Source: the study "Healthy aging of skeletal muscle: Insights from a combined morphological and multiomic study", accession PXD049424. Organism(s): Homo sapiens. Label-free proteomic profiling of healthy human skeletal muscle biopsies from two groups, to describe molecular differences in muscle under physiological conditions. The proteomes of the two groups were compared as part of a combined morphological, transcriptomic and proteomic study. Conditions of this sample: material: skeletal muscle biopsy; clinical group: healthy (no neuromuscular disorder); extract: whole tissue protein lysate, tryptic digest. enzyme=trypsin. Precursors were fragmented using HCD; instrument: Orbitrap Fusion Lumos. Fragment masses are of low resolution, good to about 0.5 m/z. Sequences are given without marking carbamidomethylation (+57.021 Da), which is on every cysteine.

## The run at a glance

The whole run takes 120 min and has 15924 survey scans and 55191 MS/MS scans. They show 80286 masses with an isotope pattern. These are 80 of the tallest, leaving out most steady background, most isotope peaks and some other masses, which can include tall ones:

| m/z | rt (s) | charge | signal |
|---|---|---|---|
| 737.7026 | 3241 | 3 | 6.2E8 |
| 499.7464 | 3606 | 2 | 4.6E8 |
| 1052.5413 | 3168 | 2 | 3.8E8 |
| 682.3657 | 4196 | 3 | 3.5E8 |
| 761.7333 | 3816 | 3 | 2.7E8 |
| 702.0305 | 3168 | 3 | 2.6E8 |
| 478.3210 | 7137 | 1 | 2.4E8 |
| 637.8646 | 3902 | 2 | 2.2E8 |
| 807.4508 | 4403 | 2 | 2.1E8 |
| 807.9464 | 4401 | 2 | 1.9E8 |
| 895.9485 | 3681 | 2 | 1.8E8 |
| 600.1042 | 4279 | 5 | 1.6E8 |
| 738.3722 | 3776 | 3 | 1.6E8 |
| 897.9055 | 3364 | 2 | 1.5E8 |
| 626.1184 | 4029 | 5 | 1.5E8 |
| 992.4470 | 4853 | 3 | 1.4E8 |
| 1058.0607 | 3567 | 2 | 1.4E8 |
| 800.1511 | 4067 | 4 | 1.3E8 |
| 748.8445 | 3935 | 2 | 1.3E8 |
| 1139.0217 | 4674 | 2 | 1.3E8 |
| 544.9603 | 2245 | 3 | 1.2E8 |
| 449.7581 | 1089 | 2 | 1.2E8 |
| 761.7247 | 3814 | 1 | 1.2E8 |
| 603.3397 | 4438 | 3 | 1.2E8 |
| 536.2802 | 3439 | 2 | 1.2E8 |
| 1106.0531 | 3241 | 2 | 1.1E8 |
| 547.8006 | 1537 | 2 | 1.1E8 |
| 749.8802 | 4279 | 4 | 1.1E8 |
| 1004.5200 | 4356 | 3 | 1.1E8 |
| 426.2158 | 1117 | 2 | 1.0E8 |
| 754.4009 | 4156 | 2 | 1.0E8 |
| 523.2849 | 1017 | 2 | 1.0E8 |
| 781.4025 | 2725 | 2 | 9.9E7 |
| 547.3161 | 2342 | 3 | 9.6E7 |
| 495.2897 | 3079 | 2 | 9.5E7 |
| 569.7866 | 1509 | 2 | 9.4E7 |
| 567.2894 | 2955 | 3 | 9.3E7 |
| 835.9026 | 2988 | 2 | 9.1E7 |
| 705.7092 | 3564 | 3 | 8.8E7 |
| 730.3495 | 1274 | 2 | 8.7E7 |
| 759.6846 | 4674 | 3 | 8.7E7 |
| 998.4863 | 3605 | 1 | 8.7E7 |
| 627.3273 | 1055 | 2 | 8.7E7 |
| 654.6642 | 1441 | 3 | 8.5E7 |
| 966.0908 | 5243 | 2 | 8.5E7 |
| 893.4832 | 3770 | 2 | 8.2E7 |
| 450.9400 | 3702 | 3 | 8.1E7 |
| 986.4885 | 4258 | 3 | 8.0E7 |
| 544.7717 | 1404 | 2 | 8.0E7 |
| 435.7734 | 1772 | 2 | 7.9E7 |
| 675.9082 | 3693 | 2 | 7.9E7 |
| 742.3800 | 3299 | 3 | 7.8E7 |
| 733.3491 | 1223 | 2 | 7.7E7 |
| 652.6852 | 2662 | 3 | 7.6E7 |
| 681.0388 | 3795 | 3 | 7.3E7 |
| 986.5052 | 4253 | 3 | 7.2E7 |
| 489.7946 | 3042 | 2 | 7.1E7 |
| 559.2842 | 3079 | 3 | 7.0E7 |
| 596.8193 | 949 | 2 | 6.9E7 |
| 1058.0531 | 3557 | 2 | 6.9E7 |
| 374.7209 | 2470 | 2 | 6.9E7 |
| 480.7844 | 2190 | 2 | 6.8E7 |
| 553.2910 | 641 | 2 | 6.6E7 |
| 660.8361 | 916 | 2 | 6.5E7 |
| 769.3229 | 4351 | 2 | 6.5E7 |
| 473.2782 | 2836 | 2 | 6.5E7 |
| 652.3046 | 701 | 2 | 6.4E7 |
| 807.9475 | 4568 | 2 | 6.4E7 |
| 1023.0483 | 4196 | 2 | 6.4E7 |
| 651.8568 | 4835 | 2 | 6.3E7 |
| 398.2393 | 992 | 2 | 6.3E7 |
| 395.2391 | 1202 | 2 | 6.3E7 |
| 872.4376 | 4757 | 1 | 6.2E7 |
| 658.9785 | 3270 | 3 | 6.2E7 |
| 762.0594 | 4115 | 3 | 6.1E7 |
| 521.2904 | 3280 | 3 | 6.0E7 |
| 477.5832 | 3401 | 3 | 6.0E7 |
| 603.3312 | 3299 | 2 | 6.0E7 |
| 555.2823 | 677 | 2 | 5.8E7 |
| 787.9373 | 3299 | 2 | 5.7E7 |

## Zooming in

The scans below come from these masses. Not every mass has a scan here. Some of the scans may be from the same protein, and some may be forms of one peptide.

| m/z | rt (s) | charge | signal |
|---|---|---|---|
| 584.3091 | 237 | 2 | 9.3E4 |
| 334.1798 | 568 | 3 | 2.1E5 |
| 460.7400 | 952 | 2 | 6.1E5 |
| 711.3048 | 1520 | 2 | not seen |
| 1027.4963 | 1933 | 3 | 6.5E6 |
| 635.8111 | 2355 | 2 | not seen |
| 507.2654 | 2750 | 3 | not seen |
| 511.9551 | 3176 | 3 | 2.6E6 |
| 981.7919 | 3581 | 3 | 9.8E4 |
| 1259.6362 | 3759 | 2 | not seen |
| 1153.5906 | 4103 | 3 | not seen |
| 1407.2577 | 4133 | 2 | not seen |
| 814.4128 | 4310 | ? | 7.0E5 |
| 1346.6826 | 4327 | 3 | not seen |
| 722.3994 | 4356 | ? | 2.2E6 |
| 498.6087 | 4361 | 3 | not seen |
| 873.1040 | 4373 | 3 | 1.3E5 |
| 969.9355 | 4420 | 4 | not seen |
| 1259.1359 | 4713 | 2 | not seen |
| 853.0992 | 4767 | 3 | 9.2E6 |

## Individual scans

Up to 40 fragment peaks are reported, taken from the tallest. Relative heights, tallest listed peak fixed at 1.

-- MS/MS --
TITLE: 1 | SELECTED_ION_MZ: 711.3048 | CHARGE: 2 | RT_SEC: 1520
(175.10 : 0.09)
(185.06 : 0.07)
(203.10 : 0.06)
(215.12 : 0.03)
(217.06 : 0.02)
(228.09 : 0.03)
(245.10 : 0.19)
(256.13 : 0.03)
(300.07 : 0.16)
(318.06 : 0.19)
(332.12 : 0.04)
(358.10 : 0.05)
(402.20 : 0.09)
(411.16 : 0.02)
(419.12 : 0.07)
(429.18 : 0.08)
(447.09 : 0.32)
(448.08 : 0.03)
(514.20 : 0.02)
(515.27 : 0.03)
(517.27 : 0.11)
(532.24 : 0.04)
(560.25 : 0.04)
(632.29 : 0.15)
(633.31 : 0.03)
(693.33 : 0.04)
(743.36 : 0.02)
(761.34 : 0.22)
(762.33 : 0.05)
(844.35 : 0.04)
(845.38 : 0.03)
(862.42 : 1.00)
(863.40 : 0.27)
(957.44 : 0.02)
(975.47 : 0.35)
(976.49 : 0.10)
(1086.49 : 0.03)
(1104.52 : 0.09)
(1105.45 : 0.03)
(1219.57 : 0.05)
Top candidate: DSDEITEDDNIR
Match probability: 0.99
From: Titin (TTN, Q8WZ42)
Peak annotations:
175.10	y1+ or a2+
185.06	b2-H2O+
203.10	b2+
300.07	b3-H2O+
318.06	b3+
402.20	y3+
419.12	a4+
429.18	b4-H2O+
447.09	b4+
448.08	b4+ iso1
517.27	y4+
532.24	a5+
560.25	b5+
632.29	y5+
743.36	y6-H2O+
761.34	y6+
844.35	y7-H2O+
862.42	y7+
863.40	y7+ iso1
957.44	y8-H2O+
975.47	y8+
976.49	y8+ iso1
1086.49	y9-H2O+
1104.52	y9+
1105.45	y9+ iso1
1219.57	y10+

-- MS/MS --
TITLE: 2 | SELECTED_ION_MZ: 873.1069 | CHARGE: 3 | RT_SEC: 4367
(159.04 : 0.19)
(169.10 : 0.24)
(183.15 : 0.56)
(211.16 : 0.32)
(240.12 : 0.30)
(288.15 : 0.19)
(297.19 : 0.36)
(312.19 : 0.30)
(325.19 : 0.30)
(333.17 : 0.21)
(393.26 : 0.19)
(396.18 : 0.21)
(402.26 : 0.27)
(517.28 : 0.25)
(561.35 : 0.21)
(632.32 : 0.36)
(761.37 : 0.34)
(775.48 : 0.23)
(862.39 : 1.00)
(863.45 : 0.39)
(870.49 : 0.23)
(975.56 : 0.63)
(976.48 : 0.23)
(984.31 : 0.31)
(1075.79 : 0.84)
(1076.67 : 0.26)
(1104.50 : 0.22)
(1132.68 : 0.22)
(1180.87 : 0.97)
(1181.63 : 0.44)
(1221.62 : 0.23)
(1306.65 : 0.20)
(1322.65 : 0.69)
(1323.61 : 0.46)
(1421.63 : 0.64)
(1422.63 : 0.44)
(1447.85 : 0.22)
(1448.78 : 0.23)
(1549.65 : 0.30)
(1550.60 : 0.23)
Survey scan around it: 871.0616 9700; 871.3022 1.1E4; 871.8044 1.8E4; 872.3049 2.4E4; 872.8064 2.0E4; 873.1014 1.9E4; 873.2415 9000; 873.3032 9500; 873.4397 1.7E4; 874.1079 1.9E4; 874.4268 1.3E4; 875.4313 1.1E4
Relative to scan 1, this peptide measures about 1195.70 Da heavier. The peaks in common include scan 1's y3+, y4+, y5+, y6+, y7+ and y9+.
Top candidate: GSLPITVTWLKDSDEITEDDNIR
Match probability: 0.99
From: Titin (TTN, Q8WZ42)
Peak annotations:
159.04	imm(W)
240.12	b3-H2O+
288.15	y2+
402.26	y3+
517.28	y4+
632.32	y5+
761.37	y6+
775.48	y13++
862.39	y7+
863.45	y7+ iso1
975.56	y8+ or y16++
1075.79	y18++
1104.50	y9+
1180.87	y20++
1306.65	y11+
1421.63	y12+
1422.63	y12+ iso1
1549.65	y13+
1550.60	y13+ iso1

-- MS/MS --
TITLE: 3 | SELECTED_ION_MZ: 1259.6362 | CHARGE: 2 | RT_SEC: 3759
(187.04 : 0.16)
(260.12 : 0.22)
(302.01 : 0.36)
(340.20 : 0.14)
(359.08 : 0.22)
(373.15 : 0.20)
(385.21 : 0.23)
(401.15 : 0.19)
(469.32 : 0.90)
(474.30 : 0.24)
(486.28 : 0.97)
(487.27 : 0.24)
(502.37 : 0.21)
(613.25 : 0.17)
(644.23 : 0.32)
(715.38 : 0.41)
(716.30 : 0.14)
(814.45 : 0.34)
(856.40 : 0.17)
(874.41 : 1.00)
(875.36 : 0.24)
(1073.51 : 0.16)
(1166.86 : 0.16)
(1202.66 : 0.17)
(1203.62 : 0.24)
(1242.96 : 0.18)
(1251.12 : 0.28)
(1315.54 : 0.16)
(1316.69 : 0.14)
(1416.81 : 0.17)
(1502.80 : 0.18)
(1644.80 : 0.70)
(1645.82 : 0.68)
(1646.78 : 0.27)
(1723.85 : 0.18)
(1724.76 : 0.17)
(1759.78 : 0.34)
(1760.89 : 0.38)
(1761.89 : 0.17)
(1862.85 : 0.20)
Top candidate: SVDVTEKDPMTLECVVAGTPELK
Match probability: 0.90
From: Titin (TTN, Q8WZ42)
Peak annotations:
187.04	b2+
260.12	y2+
302.01	b3+
373.15	a4+
401.15	b4+
469.32	y4-NH3+
474.30	a5+
486.28	y4+
487.27	y4+ iso1
502.37	b5+
613.25	b6-H2O+
644.23	y6+
715.38	y7+
716.30	y7+ iso1
814.45	y8+
856.40	b8-H2O+
874.41	b8+
875.36	b8+ iso1
1073.51	y10+
1166.86	y21++
1202.66	y11+
1203.62	b11+
1315.54	y12+
1416.81	y13+
1644.80	y15+
1645.82	y15+ iso1
1759.78	y16+
1760.89	y16+ iso1

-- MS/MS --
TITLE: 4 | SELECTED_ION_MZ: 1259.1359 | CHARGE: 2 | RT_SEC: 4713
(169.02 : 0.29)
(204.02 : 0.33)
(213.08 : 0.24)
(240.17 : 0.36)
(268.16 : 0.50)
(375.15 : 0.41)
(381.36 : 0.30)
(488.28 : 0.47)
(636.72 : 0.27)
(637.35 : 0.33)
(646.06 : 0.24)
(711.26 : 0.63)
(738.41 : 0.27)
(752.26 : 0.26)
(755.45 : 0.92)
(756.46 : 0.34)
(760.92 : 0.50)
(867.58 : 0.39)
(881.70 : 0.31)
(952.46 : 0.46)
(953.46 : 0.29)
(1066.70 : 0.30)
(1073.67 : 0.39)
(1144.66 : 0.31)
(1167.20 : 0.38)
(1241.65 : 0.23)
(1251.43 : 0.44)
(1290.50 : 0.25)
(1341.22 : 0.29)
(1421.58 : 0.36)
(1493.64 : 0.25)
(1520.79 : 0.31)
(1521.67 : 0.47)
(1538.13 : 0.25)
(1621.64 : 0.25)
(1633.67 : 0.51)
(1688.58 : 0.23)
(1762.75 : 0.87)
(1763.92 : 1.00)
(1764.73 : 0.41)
Top candidate: NDGGMRENMATLMVLEPAVIVEK
Match probability: 0.90
From: Titin (TTN, Q8WZ42)
Peak annotations:
213.08	b2-NH3+
375.15	y3+
488.28	y4+
636.72	b12-H2O++
646.06	b12++
711.26	b13++
738.41	y7-NH3+
752.26	b14-NH3++ or b14-H2O++
755.45	y7+
756.46	y7+ iso1
760.92	b14++
1144.66	y21++
1290.50	b12+
1421.58	b13+
1520.79	b14+
1633.67	b15+
1762.75	b16+
1763.92	b16+ iso1

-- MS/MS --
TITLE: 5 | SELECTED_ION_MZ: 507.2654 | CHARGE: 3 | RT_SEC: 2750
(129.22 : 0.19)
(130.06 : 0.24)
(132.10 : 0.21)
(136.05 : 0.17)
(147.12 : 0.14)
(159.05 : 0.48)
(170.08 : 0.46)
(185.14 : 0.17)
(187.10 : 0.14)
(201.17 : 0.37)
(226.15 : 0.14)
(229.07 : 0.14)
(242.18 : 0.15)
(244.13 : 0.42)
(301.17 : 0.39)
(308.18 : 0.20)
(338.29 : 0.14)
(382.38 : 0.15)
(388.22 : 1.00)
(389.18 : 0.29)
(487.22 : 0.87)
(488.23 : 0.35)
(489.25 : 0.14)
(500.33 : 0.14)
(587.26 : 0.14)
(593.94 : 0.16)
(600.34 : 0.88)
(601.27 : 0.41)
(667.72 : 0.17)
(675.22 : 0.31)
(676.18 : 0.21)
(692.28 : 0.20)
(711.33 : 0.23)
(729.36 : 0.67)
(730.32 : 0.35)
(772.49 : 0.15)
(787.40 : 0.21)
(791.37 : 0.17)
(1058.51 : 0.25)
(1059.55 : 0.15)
Top candidate: WFKDDVELVSGPK
Match probability: 0.99
From: Titin (TTN, Q8WZ42)
Peak annotations:
130.06	y1-NH3+
147.12	y1+
159.05	imm(W)
226.15	y2-H2O+
244.13	y2+
301.17	y3+
388.22	y4+
389.18	y4+ iso1
487.22	y5+
488.23	y5+ iso1
593.94	y11++
600.34	y6+
601.27	y6+ iso1
667.72	y12++
675.22	b5-NH3+
692.28	b5+
711.33	y7-H2O+
729.36	y7+
730.32	y7+ iso1
791.37	b6+
1058.51	y10+
1059.55	y10+ iso1

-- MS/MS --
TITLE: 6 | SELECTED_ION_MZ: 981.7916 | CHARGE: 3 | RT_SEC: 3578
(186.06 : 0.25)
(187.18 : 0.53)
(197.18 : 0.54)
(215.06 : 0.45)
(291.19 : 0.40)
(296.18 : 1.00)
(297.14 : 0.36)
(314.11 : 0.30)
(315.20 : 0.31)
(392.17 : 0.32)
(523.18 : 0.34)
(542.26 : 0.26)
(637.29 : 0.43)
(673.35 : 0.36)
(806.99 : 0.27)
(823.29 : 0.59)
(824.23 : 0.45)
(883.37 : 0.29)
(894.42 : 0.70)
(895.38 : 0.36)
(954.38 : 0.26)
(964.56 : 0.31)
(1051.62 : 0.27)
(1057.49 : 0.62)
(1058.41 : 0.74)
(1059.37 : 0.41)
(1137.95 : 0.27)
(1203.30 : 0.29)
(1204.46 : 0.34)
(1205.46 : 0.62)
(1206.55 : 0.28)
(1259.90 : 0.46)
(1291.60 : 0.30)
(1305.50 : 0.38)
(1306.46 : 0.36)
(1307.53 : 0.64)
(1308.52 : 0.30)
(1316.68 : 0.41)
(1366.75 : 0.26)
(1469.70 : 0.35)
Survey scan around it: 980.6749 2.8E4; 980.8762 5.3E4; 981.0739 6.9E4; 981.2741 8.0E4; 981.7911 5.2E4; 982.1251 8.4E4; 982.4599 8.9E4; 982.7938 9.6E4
Top candidate: LTVLNMMKDDEGKYTFYAGENMTSGK
Match probability: 0.90
From: Titin (TTN, Q8WZ42)
Peak annotations:
186.06	y2-H2O+
187.18	a2+
215.06	b2+
291.19	y3+
296.18	b3-H2O+
314.11	b3+
392.17	y4+
523.18	y5+
637.29	y6+
823.29	y8+
883.37	y16-NH3++ or y16-H2O++
894.42	y9+
895.38	y9+ iso1
1057.49	y10+
1204.46	y11+
1305.50	y12+
1306.46	y12+ iso1

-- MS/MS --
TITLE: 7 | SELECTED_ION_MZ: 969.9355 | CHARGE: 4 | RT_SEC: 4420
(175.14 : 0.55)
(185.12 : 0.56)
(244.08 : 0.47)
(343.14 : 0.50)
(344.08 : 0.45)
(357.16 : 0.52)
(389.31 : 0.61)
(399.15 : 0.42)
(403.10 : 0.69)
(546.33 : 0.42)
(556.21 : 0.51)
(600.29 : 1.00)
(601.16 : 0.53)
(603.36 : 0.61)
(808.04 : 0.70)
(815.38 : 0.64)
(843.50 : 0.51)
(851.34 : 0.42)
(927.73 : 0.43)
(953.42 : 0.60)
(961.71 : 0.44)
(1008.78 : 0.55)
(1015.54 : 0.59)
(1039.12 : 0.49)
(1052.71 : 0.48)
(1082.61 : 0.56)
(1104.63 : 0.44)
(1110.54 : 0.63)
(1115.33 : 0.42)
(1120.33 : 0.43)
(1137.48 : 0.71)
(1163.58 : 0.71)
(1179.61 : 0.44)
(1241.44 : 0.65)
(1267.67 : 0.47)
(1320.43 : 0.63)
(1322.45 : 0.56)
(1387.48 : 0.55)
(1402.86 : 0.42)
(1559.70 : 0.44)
Top candidate: FYSAELHDSGQYTFEISNEVGSSSCETTFTVLDR
Match probability: 0.60
Competing matches: something else [0.40]
From: Titin (TTN, Q8WZ42), if the peptide is right
Peak annotations:
175.14	y1+
403.10	y3+
603.36	y5+
851.34	y7+
1241.44	y10+
1559.70	y14+

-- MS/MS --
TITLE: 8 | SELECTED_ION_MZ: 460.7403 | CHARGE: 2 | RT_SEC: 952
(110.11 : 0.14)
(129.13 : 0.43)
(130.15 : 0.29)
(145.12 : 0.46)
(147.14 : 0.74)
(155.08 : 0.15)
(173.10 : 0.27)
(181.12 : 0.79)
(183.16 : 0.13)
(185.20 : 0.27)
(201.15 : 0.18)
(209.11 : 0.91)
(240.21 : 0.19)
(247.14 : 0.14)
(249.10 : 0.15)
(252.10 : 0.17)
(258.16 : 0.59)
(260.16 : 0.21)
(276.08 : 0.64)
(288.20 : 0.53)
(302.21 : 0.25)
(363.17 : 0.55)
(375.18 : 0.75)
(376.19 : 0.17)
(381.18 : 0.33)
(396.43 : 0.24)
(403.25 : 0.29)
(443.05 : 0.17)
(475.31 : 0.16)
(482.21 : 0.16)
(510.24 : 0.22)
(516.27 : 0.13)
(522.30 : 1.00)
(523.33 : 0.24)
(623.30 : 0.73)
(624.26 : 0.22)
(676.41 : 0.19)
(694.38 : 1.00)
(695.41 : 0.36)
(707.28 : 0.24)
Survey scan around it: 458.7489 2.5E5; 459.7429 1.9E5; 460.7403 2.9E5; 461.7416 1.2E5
Top candidate: EPATFVEK
Match probability: 0.99
From: Titin (TTN, Q8WZ42)
Peak annotations:
129.13	y1-H2O+
147.14	y1+
209.11	b2-H2O+
276.08	y2+
375.18	y3+
376.19	y3+ iso1
381.18	b4-H2O+
396.43	y7++
522.30	y4+
523.33	y4+ iso1
623.30	y5+
624.26	y5+ iso1
694.38	y6+
695.41	y6+ iso1

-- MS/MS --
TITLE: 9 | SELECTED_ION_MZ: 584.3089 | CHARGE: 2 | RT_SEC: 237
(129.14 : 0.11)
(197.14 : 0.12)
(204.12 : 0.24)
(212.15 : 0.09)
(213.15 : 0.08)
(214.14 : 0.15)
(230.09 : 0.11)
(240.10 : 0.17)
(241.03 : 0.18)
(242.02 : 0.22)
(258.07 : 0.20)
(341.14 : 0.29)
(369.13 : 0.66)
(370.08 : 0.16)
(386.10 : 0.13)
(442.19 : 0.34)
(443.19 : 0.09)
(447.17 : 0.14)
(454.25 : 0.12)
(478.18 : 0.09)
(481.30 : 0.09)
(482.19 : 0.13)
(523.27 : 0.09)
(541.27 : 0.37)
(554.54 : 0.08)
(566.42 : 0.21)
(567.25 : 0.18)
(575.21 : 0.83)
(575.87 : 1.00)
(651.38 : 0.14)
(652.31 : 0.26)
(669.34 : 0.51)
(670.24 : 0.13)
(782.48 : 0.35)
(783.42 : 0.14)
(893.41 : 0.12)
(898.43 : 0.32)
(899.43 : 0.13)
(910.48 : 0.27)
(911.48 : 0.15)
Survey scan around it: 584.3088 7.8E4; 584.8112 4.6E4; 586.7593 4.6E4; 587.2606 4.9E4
Top candidate: QEQIQVTHGK
Match probability: 0.99
From: Titin (TTN, Q8WZ42)
Peak annotations:
129.14	y1-H2O+
204.12	y2+
230.09	a2+
240.10	b2-H2O+
241.03	b2-NH3+
258.07	b2+
341.14	y3+
369.13	b3-NH3+
370.08	b3-NH3+ iso1
386.10	b3+
442.19	y4+
443.19	y4+ iso1
481.30	b4-H2O+
482.19	b4-NH3+
523.27	y5-H2O+
541.27	y5+
575.21	precursor-H2O++
652.31	y6-NH3+
669.34	y6+
670.24	y6+ iso1
782.48	y7+
783.42	y7+ iso1
893.41	y8-NH3+
910.48	y8+
911.48	y8+ iso1

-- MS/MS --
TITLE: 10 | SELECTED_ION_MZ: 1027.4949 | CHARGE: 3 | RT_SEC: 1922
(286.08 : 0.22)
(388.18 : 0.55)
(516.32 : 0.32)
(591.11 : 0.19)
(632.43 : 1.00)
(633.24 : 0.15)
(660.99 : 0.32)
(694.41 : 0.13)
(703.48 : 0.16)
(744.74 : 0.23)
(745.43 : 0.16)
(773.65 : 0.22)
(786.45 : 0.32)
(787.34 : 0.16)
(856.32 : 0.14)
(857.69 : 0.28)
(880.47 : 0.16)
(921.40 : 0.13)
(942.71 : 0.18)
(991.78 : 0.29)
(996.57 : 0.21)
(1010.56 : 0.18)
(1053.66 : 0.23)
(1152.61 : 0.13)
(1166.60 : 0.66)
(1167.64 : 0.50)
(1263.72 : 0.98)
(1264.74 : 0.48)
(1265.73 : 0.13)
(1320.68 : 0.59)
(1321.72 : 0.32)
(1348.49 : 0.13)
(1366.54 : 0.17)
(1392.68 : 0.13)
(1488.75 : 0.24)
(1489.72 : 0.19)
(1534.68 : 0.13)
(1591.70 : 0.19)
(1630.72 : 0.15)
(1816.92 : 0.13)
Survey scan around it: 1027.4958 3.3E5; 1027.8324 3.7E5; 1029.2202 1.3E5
Top candidate: STKLETVPGAQEETTTQQDQMHLSYEK via the M+1 peak
Match probability: 0.35
Competing matches: SPAEMVLETLM(ox)MELTGQMREAERQQR [0.20]; something else [0.45]
Different peptides fit this precursor.
From: Titin (TTN, Q8WZ42), if the peptide is right
Peak annotations under the best match:
632.43	a6+
856.32	b8+
1591.70	y13-NH3+

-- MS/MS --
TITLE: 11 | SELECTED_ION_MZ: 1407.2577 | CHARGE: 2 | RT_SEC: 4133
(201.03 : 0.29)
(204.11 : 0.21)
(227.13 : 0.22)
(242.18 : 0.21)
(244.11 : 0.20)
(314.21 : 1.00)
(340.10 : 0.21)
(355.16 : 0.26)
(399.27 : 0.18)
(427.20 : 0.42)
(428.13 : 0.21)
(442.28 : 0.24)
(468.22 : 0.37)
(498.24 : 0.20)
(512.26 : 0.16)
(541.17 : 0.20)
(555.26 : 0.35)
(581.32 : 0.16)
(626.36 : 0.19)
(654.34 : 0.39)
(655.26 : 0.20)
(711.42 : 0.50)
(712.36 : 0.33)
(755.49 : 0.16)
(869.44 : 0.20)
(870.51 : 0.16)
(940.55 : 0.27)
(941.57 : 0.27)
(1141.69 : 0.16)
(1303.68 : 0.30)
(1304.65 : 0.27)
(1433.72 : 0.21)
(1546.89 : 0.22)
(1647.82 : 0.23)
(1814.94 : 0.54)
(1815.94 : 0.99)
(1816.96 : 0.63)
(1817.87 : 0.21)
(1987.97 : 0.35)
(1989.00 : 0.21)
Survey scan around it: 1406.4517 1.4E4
Top candidate: AELIQVTAGDPATLEYTVAGTPELKPK via the M+1 peak
Match probability: 0.90
From: Titin (TTN, Q8WZ42)
Peak annotations:
201.03	b2+
227.13	y2-NH3+
244.11	y2+
314.21	b3+
355.16	y3-NH3+
399.27	a4+
427.20	b4+
555.26	b5+
626.36	a6+
654.34	b6+
655.26	b6+ iso1
711.42	y6+
755.49	b7+
869.44	y8+
940.55	y9+
1303.68	y12+
1304.65	y12+ iso1
1814.94	y17+

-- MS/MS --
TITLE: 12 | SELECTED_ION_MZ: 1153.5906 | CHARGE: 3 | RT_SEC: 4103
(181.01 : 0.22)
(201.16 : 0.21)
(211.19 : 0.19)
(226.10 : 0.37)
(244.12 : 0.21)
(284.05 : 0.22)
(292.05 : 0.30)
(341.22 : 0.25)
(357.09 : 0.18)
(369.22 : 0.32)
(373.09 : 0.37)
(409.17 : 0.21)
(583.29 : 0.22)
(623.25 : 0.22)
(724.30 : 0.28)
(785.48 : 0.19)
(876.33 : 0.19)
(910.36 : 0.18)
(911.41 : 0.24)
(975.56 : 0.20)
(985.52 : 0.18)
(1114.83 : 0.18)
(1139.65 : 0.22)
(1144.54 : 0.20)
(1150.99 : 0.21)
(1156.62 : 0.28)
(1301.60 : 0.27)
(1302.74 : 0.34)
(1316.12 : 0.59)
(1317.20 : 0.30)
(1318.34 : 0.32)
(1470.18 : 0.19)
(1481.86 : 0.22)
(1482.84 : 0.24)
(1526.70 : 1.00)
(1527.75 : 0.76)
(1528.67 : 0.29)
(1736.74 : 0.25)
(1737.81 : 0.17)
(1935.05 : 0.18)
Top candidate: APTVKPSETRVRAEPTPLPQ(deam)FPFADTPDTYK via the M+1 peak
Match probability: 0.55
Competing matches: APTVKPSETRVRAEPTPLPQFPFADTPDTYK via the M+2 peak [0.35]
Deamidation and a 13C precursor both add about 1 Da.
From: Titin (TTN, Q8WZ42)
Peak annotations under the best match:
292.05	y2-H2O+
341.22	b7++ or a4+
369.22	b4+
623.25	y5+
724.30	y6+
910.36	y8+
911.41	b9+
1301.60	y11+
1316.12	y23-H2O++ or y23-NH3++

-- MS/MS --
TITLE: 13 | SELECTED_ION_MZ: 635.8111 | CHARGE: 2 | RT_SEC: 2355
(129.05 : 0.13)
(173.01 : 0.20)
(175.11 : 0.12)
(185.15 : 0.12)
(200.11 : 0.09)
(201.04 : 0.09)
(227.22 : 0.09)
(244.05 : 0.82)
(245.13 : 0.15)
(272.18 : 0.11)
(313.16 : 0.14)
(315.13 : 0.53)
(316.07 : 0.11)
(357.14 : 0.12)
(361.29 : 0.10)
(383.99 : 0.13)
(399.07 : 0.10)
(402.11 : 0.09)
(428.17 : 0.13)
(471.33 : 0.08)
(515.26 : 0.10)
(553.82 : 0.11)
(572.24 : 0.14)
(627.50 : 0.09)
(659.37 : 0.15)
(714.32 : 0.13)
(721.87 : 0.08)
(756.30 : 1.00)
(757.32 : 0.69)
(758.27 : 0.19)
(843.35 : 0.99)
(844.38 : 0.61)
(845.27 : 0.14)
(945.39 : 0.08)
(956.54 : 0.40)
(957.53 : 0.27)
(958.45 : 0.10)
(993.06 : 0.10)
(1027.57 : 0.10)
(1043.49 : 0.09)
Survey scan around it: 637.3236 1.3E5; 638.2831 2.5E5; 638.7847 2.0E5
Top candidate: DGAALSPSPNWR
Match probability: 0.99
From: Titin (TTN, Q8WZ42)
Peak annotations:
173.01	b2+
175.11	y1+
244.05	b3+
315.13	b4+
361.29	y2+
428.17	b5+
515.26	b6+
572.24	y4+
659.37	y5+
756.30	y6+
843.35	y7+
844.38	y7+ iso1
956.54	y8+
957.53	y8+ iso1
1027.57	y9+

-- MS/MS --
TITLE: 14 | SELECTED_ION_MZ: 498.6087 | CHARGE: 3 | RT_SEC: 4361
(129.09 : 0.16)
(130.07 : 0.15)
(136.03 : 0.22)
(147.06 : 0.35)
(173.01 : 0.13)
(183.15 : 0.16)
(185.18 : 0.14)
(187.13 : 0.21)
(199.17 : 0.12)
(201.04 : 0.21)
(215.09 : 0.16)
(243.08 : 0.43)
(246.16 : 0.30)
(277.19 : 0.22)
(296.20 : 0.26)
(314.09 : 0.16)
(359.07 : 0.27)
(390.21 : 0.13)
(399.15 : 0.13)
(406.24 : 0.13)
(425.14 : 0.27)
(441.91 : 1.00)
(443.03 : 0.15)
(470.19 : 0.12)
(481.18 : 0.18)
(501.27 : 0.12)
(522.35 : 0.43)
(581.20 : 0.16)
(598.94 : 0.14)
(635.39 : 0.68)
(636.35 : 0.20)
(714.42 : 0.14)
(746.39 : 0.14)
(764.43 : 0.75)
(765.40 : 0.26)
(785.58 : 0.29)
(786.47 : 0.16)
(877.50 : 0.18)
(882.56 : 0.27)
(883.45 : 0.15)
Top candidate: EALESSLELYLVK
Match probability: 0.99
From: Titin (TTN, Q8WZ42)
Peak annotations:
129.09	y1-H2O+
136.03	imm(Y)
147.06	y1+
173.01	a2+
201.04	b2+
246.16	y2+
296.20	b3-H2O+
314.09	b3+
425.14	b4-H2O+
522.35	y4+
635.39	y5+
636.35	y5+ iso1
746.39	y6-H2O+
764.43	y6+
765.40	y6+ iso1
877.50	y7+

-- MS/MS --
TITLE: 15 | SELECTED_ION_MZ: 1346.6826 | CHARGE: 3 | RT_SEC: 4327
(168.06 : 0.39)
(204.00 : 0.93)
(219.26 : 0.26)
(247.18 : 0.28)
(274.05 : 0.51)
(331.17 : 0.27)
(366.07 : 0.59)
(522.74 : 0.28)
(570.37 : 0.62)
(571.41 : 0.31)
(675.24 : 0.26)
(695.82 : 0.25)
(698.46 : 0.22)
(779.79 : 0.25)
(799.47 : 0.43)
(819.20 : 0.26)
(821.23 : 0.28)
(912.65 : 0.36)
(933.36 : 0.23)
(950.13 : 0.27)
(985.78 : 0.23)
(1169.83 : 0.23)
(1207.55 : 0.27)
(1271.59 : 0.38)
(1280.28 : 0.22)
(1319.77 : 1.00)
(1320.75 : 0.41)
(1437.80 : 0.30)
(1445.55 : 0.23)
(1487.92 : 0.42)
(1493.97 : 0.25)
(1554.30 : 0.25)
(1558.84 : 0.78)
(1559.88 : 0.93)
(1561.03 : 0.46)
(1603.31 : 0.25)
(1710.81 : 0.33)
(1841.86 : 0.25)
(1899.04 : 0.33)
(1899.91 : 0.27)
Top candidate: FVESRDVVMTDTSLTEEQAGPGEPAAPYFITKPVVQK via the M+1 peak
Match probability: 0.85
Competing matches: something else [0.15]
From: Titin (TTN, Q8WZ42)
Peak annotations:
219.26	a2+
247.18	b2+
570.37	y5+
571.41	y5+ iso1
695.82	y12++
698.46	y6+
799.47	y7+
912.65	y8+
950.13	y18++
985.78	y19++
1169.83	y22-H2O++
1319.77	y11+
1320.75	y11+ iso1
1487.92	y28++
1554.30	b29-H2O++
1558.84	y14+
1559.88	y14+ iso1
1603.31	y30++
1841.86	y17+
1899.04	y18+
1899.91	y18+ iso1

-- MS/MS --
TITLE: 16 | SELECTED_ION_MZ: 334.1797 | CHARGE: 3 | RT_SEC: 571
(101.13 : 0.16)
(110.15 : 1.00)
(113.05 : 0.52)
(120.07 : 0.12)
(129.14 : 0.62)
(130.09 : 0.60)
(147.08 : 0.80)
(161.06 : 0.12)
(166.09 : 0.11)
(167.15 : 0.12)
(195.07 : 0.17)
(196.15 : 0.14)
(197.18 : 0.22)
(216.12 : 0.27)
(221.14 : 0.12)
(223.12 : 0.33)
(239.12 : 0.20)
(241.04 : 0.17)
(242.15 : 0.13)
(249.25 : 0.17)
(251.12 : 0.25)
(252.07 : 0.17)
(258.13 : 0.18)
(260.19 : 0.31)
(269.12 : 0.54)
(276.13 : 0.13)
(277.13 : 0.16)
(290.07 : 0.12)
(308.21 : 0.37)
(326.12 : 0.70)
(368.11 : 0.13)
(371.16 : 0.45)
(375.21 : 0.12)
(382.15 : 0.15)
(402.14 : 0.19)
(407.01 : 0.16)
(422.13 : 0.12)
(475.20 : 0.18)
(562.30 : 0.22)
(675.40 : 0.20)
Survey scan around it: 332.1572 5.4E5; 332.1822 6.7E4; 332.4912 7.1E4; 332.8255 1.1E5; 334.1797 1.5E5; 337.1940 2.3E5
Top candidate: GMHISSQIK
Match probability: 0.99
From: Titin (TTN, Q8WZ42)
Peak annotations:
110.15	imm(H)
129.14	y1-H2O+
147.08	y1+
161.06	a2+
260.19	y2+
326.12	b3+
371.16	b7++
407.01	y7++
475.20	y4+
562.30	y5+
675.40	y6+

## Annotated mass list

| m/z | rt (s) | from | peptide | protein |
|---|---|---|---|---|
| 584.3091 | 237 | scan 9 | QEQIQVTHGK | TTN |
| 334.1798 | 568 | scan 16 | GMHISSQIK | TTN |
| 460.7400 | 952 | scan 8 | EPATFVEK | TTN |
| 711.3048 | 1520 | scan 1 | DSDEITEDDNIR | TTN |
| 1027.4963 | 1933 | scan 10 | STKLETVPGAQEETTTQQDQMHLSYEK via the M+1 peak (only a guess) | TTN, if the peptide is right |
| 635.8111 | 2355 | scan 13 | DGAALSPSPNWR | TTN |
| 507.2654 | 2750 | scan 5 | WFKDDVELVSGPK | TTN |
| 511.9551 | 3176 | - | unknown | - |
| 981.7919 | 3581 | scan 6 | LTVLNMMKDDEGKYTFYAGENMTSGK | TTN |
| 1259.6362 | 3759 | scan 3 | SVDVTEKDPMTLECVVAGTPELK | TTN |
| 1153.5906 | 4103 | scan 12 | APTVKPSETRVRAEPTPLPQ(deam)FPFADTPDTYK via the M+1 peak (uncertain) | TTN |
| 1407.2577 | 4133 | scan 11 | AELIQVTAGDPATLEYTVAGTPELKPK via the M+1 peak | TTN |
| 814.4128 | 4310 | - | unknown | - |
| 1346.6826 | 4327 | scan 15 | FVESRDVVMTDTSLTEEQAGPGEPAAPYFITKPVVQK via the M+1 peak | TTN |
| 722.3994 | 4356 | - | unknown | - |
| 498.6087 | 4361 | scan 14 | EALESSLELYLVK | TTN |
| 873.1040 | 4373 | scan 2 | GSLPITVTWLKDSDEITEDDNIR | TTN |
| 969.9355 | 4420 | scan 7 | FYSAELHDSGQYTFEISNEVGSSSCETTFTVLDR (uncertain) | TTN, if the peptide is right |
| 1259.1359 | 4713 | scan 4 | NDGGMRENMATLMVLEPAVIVEK | TTN |
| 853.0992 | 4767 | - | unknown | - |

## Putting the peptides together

- Scans 1, 2, 3, 4, 5, 6, 8, 9, 11, 12, 13, 14, 15 and 16: 14 peptides of Titin (TTN, Q8WZ42). These scans cover residues 683-692, 784-792, 861-891, 1056-1092, 2589-2614, 4514-4525, 4950-4976, 5184-5196, 5224-5231, 5438-5460, 6076-6098, 6290-6302 and 6614-6636 of its 34350 residues. Scans 7 and 10 may belong here too.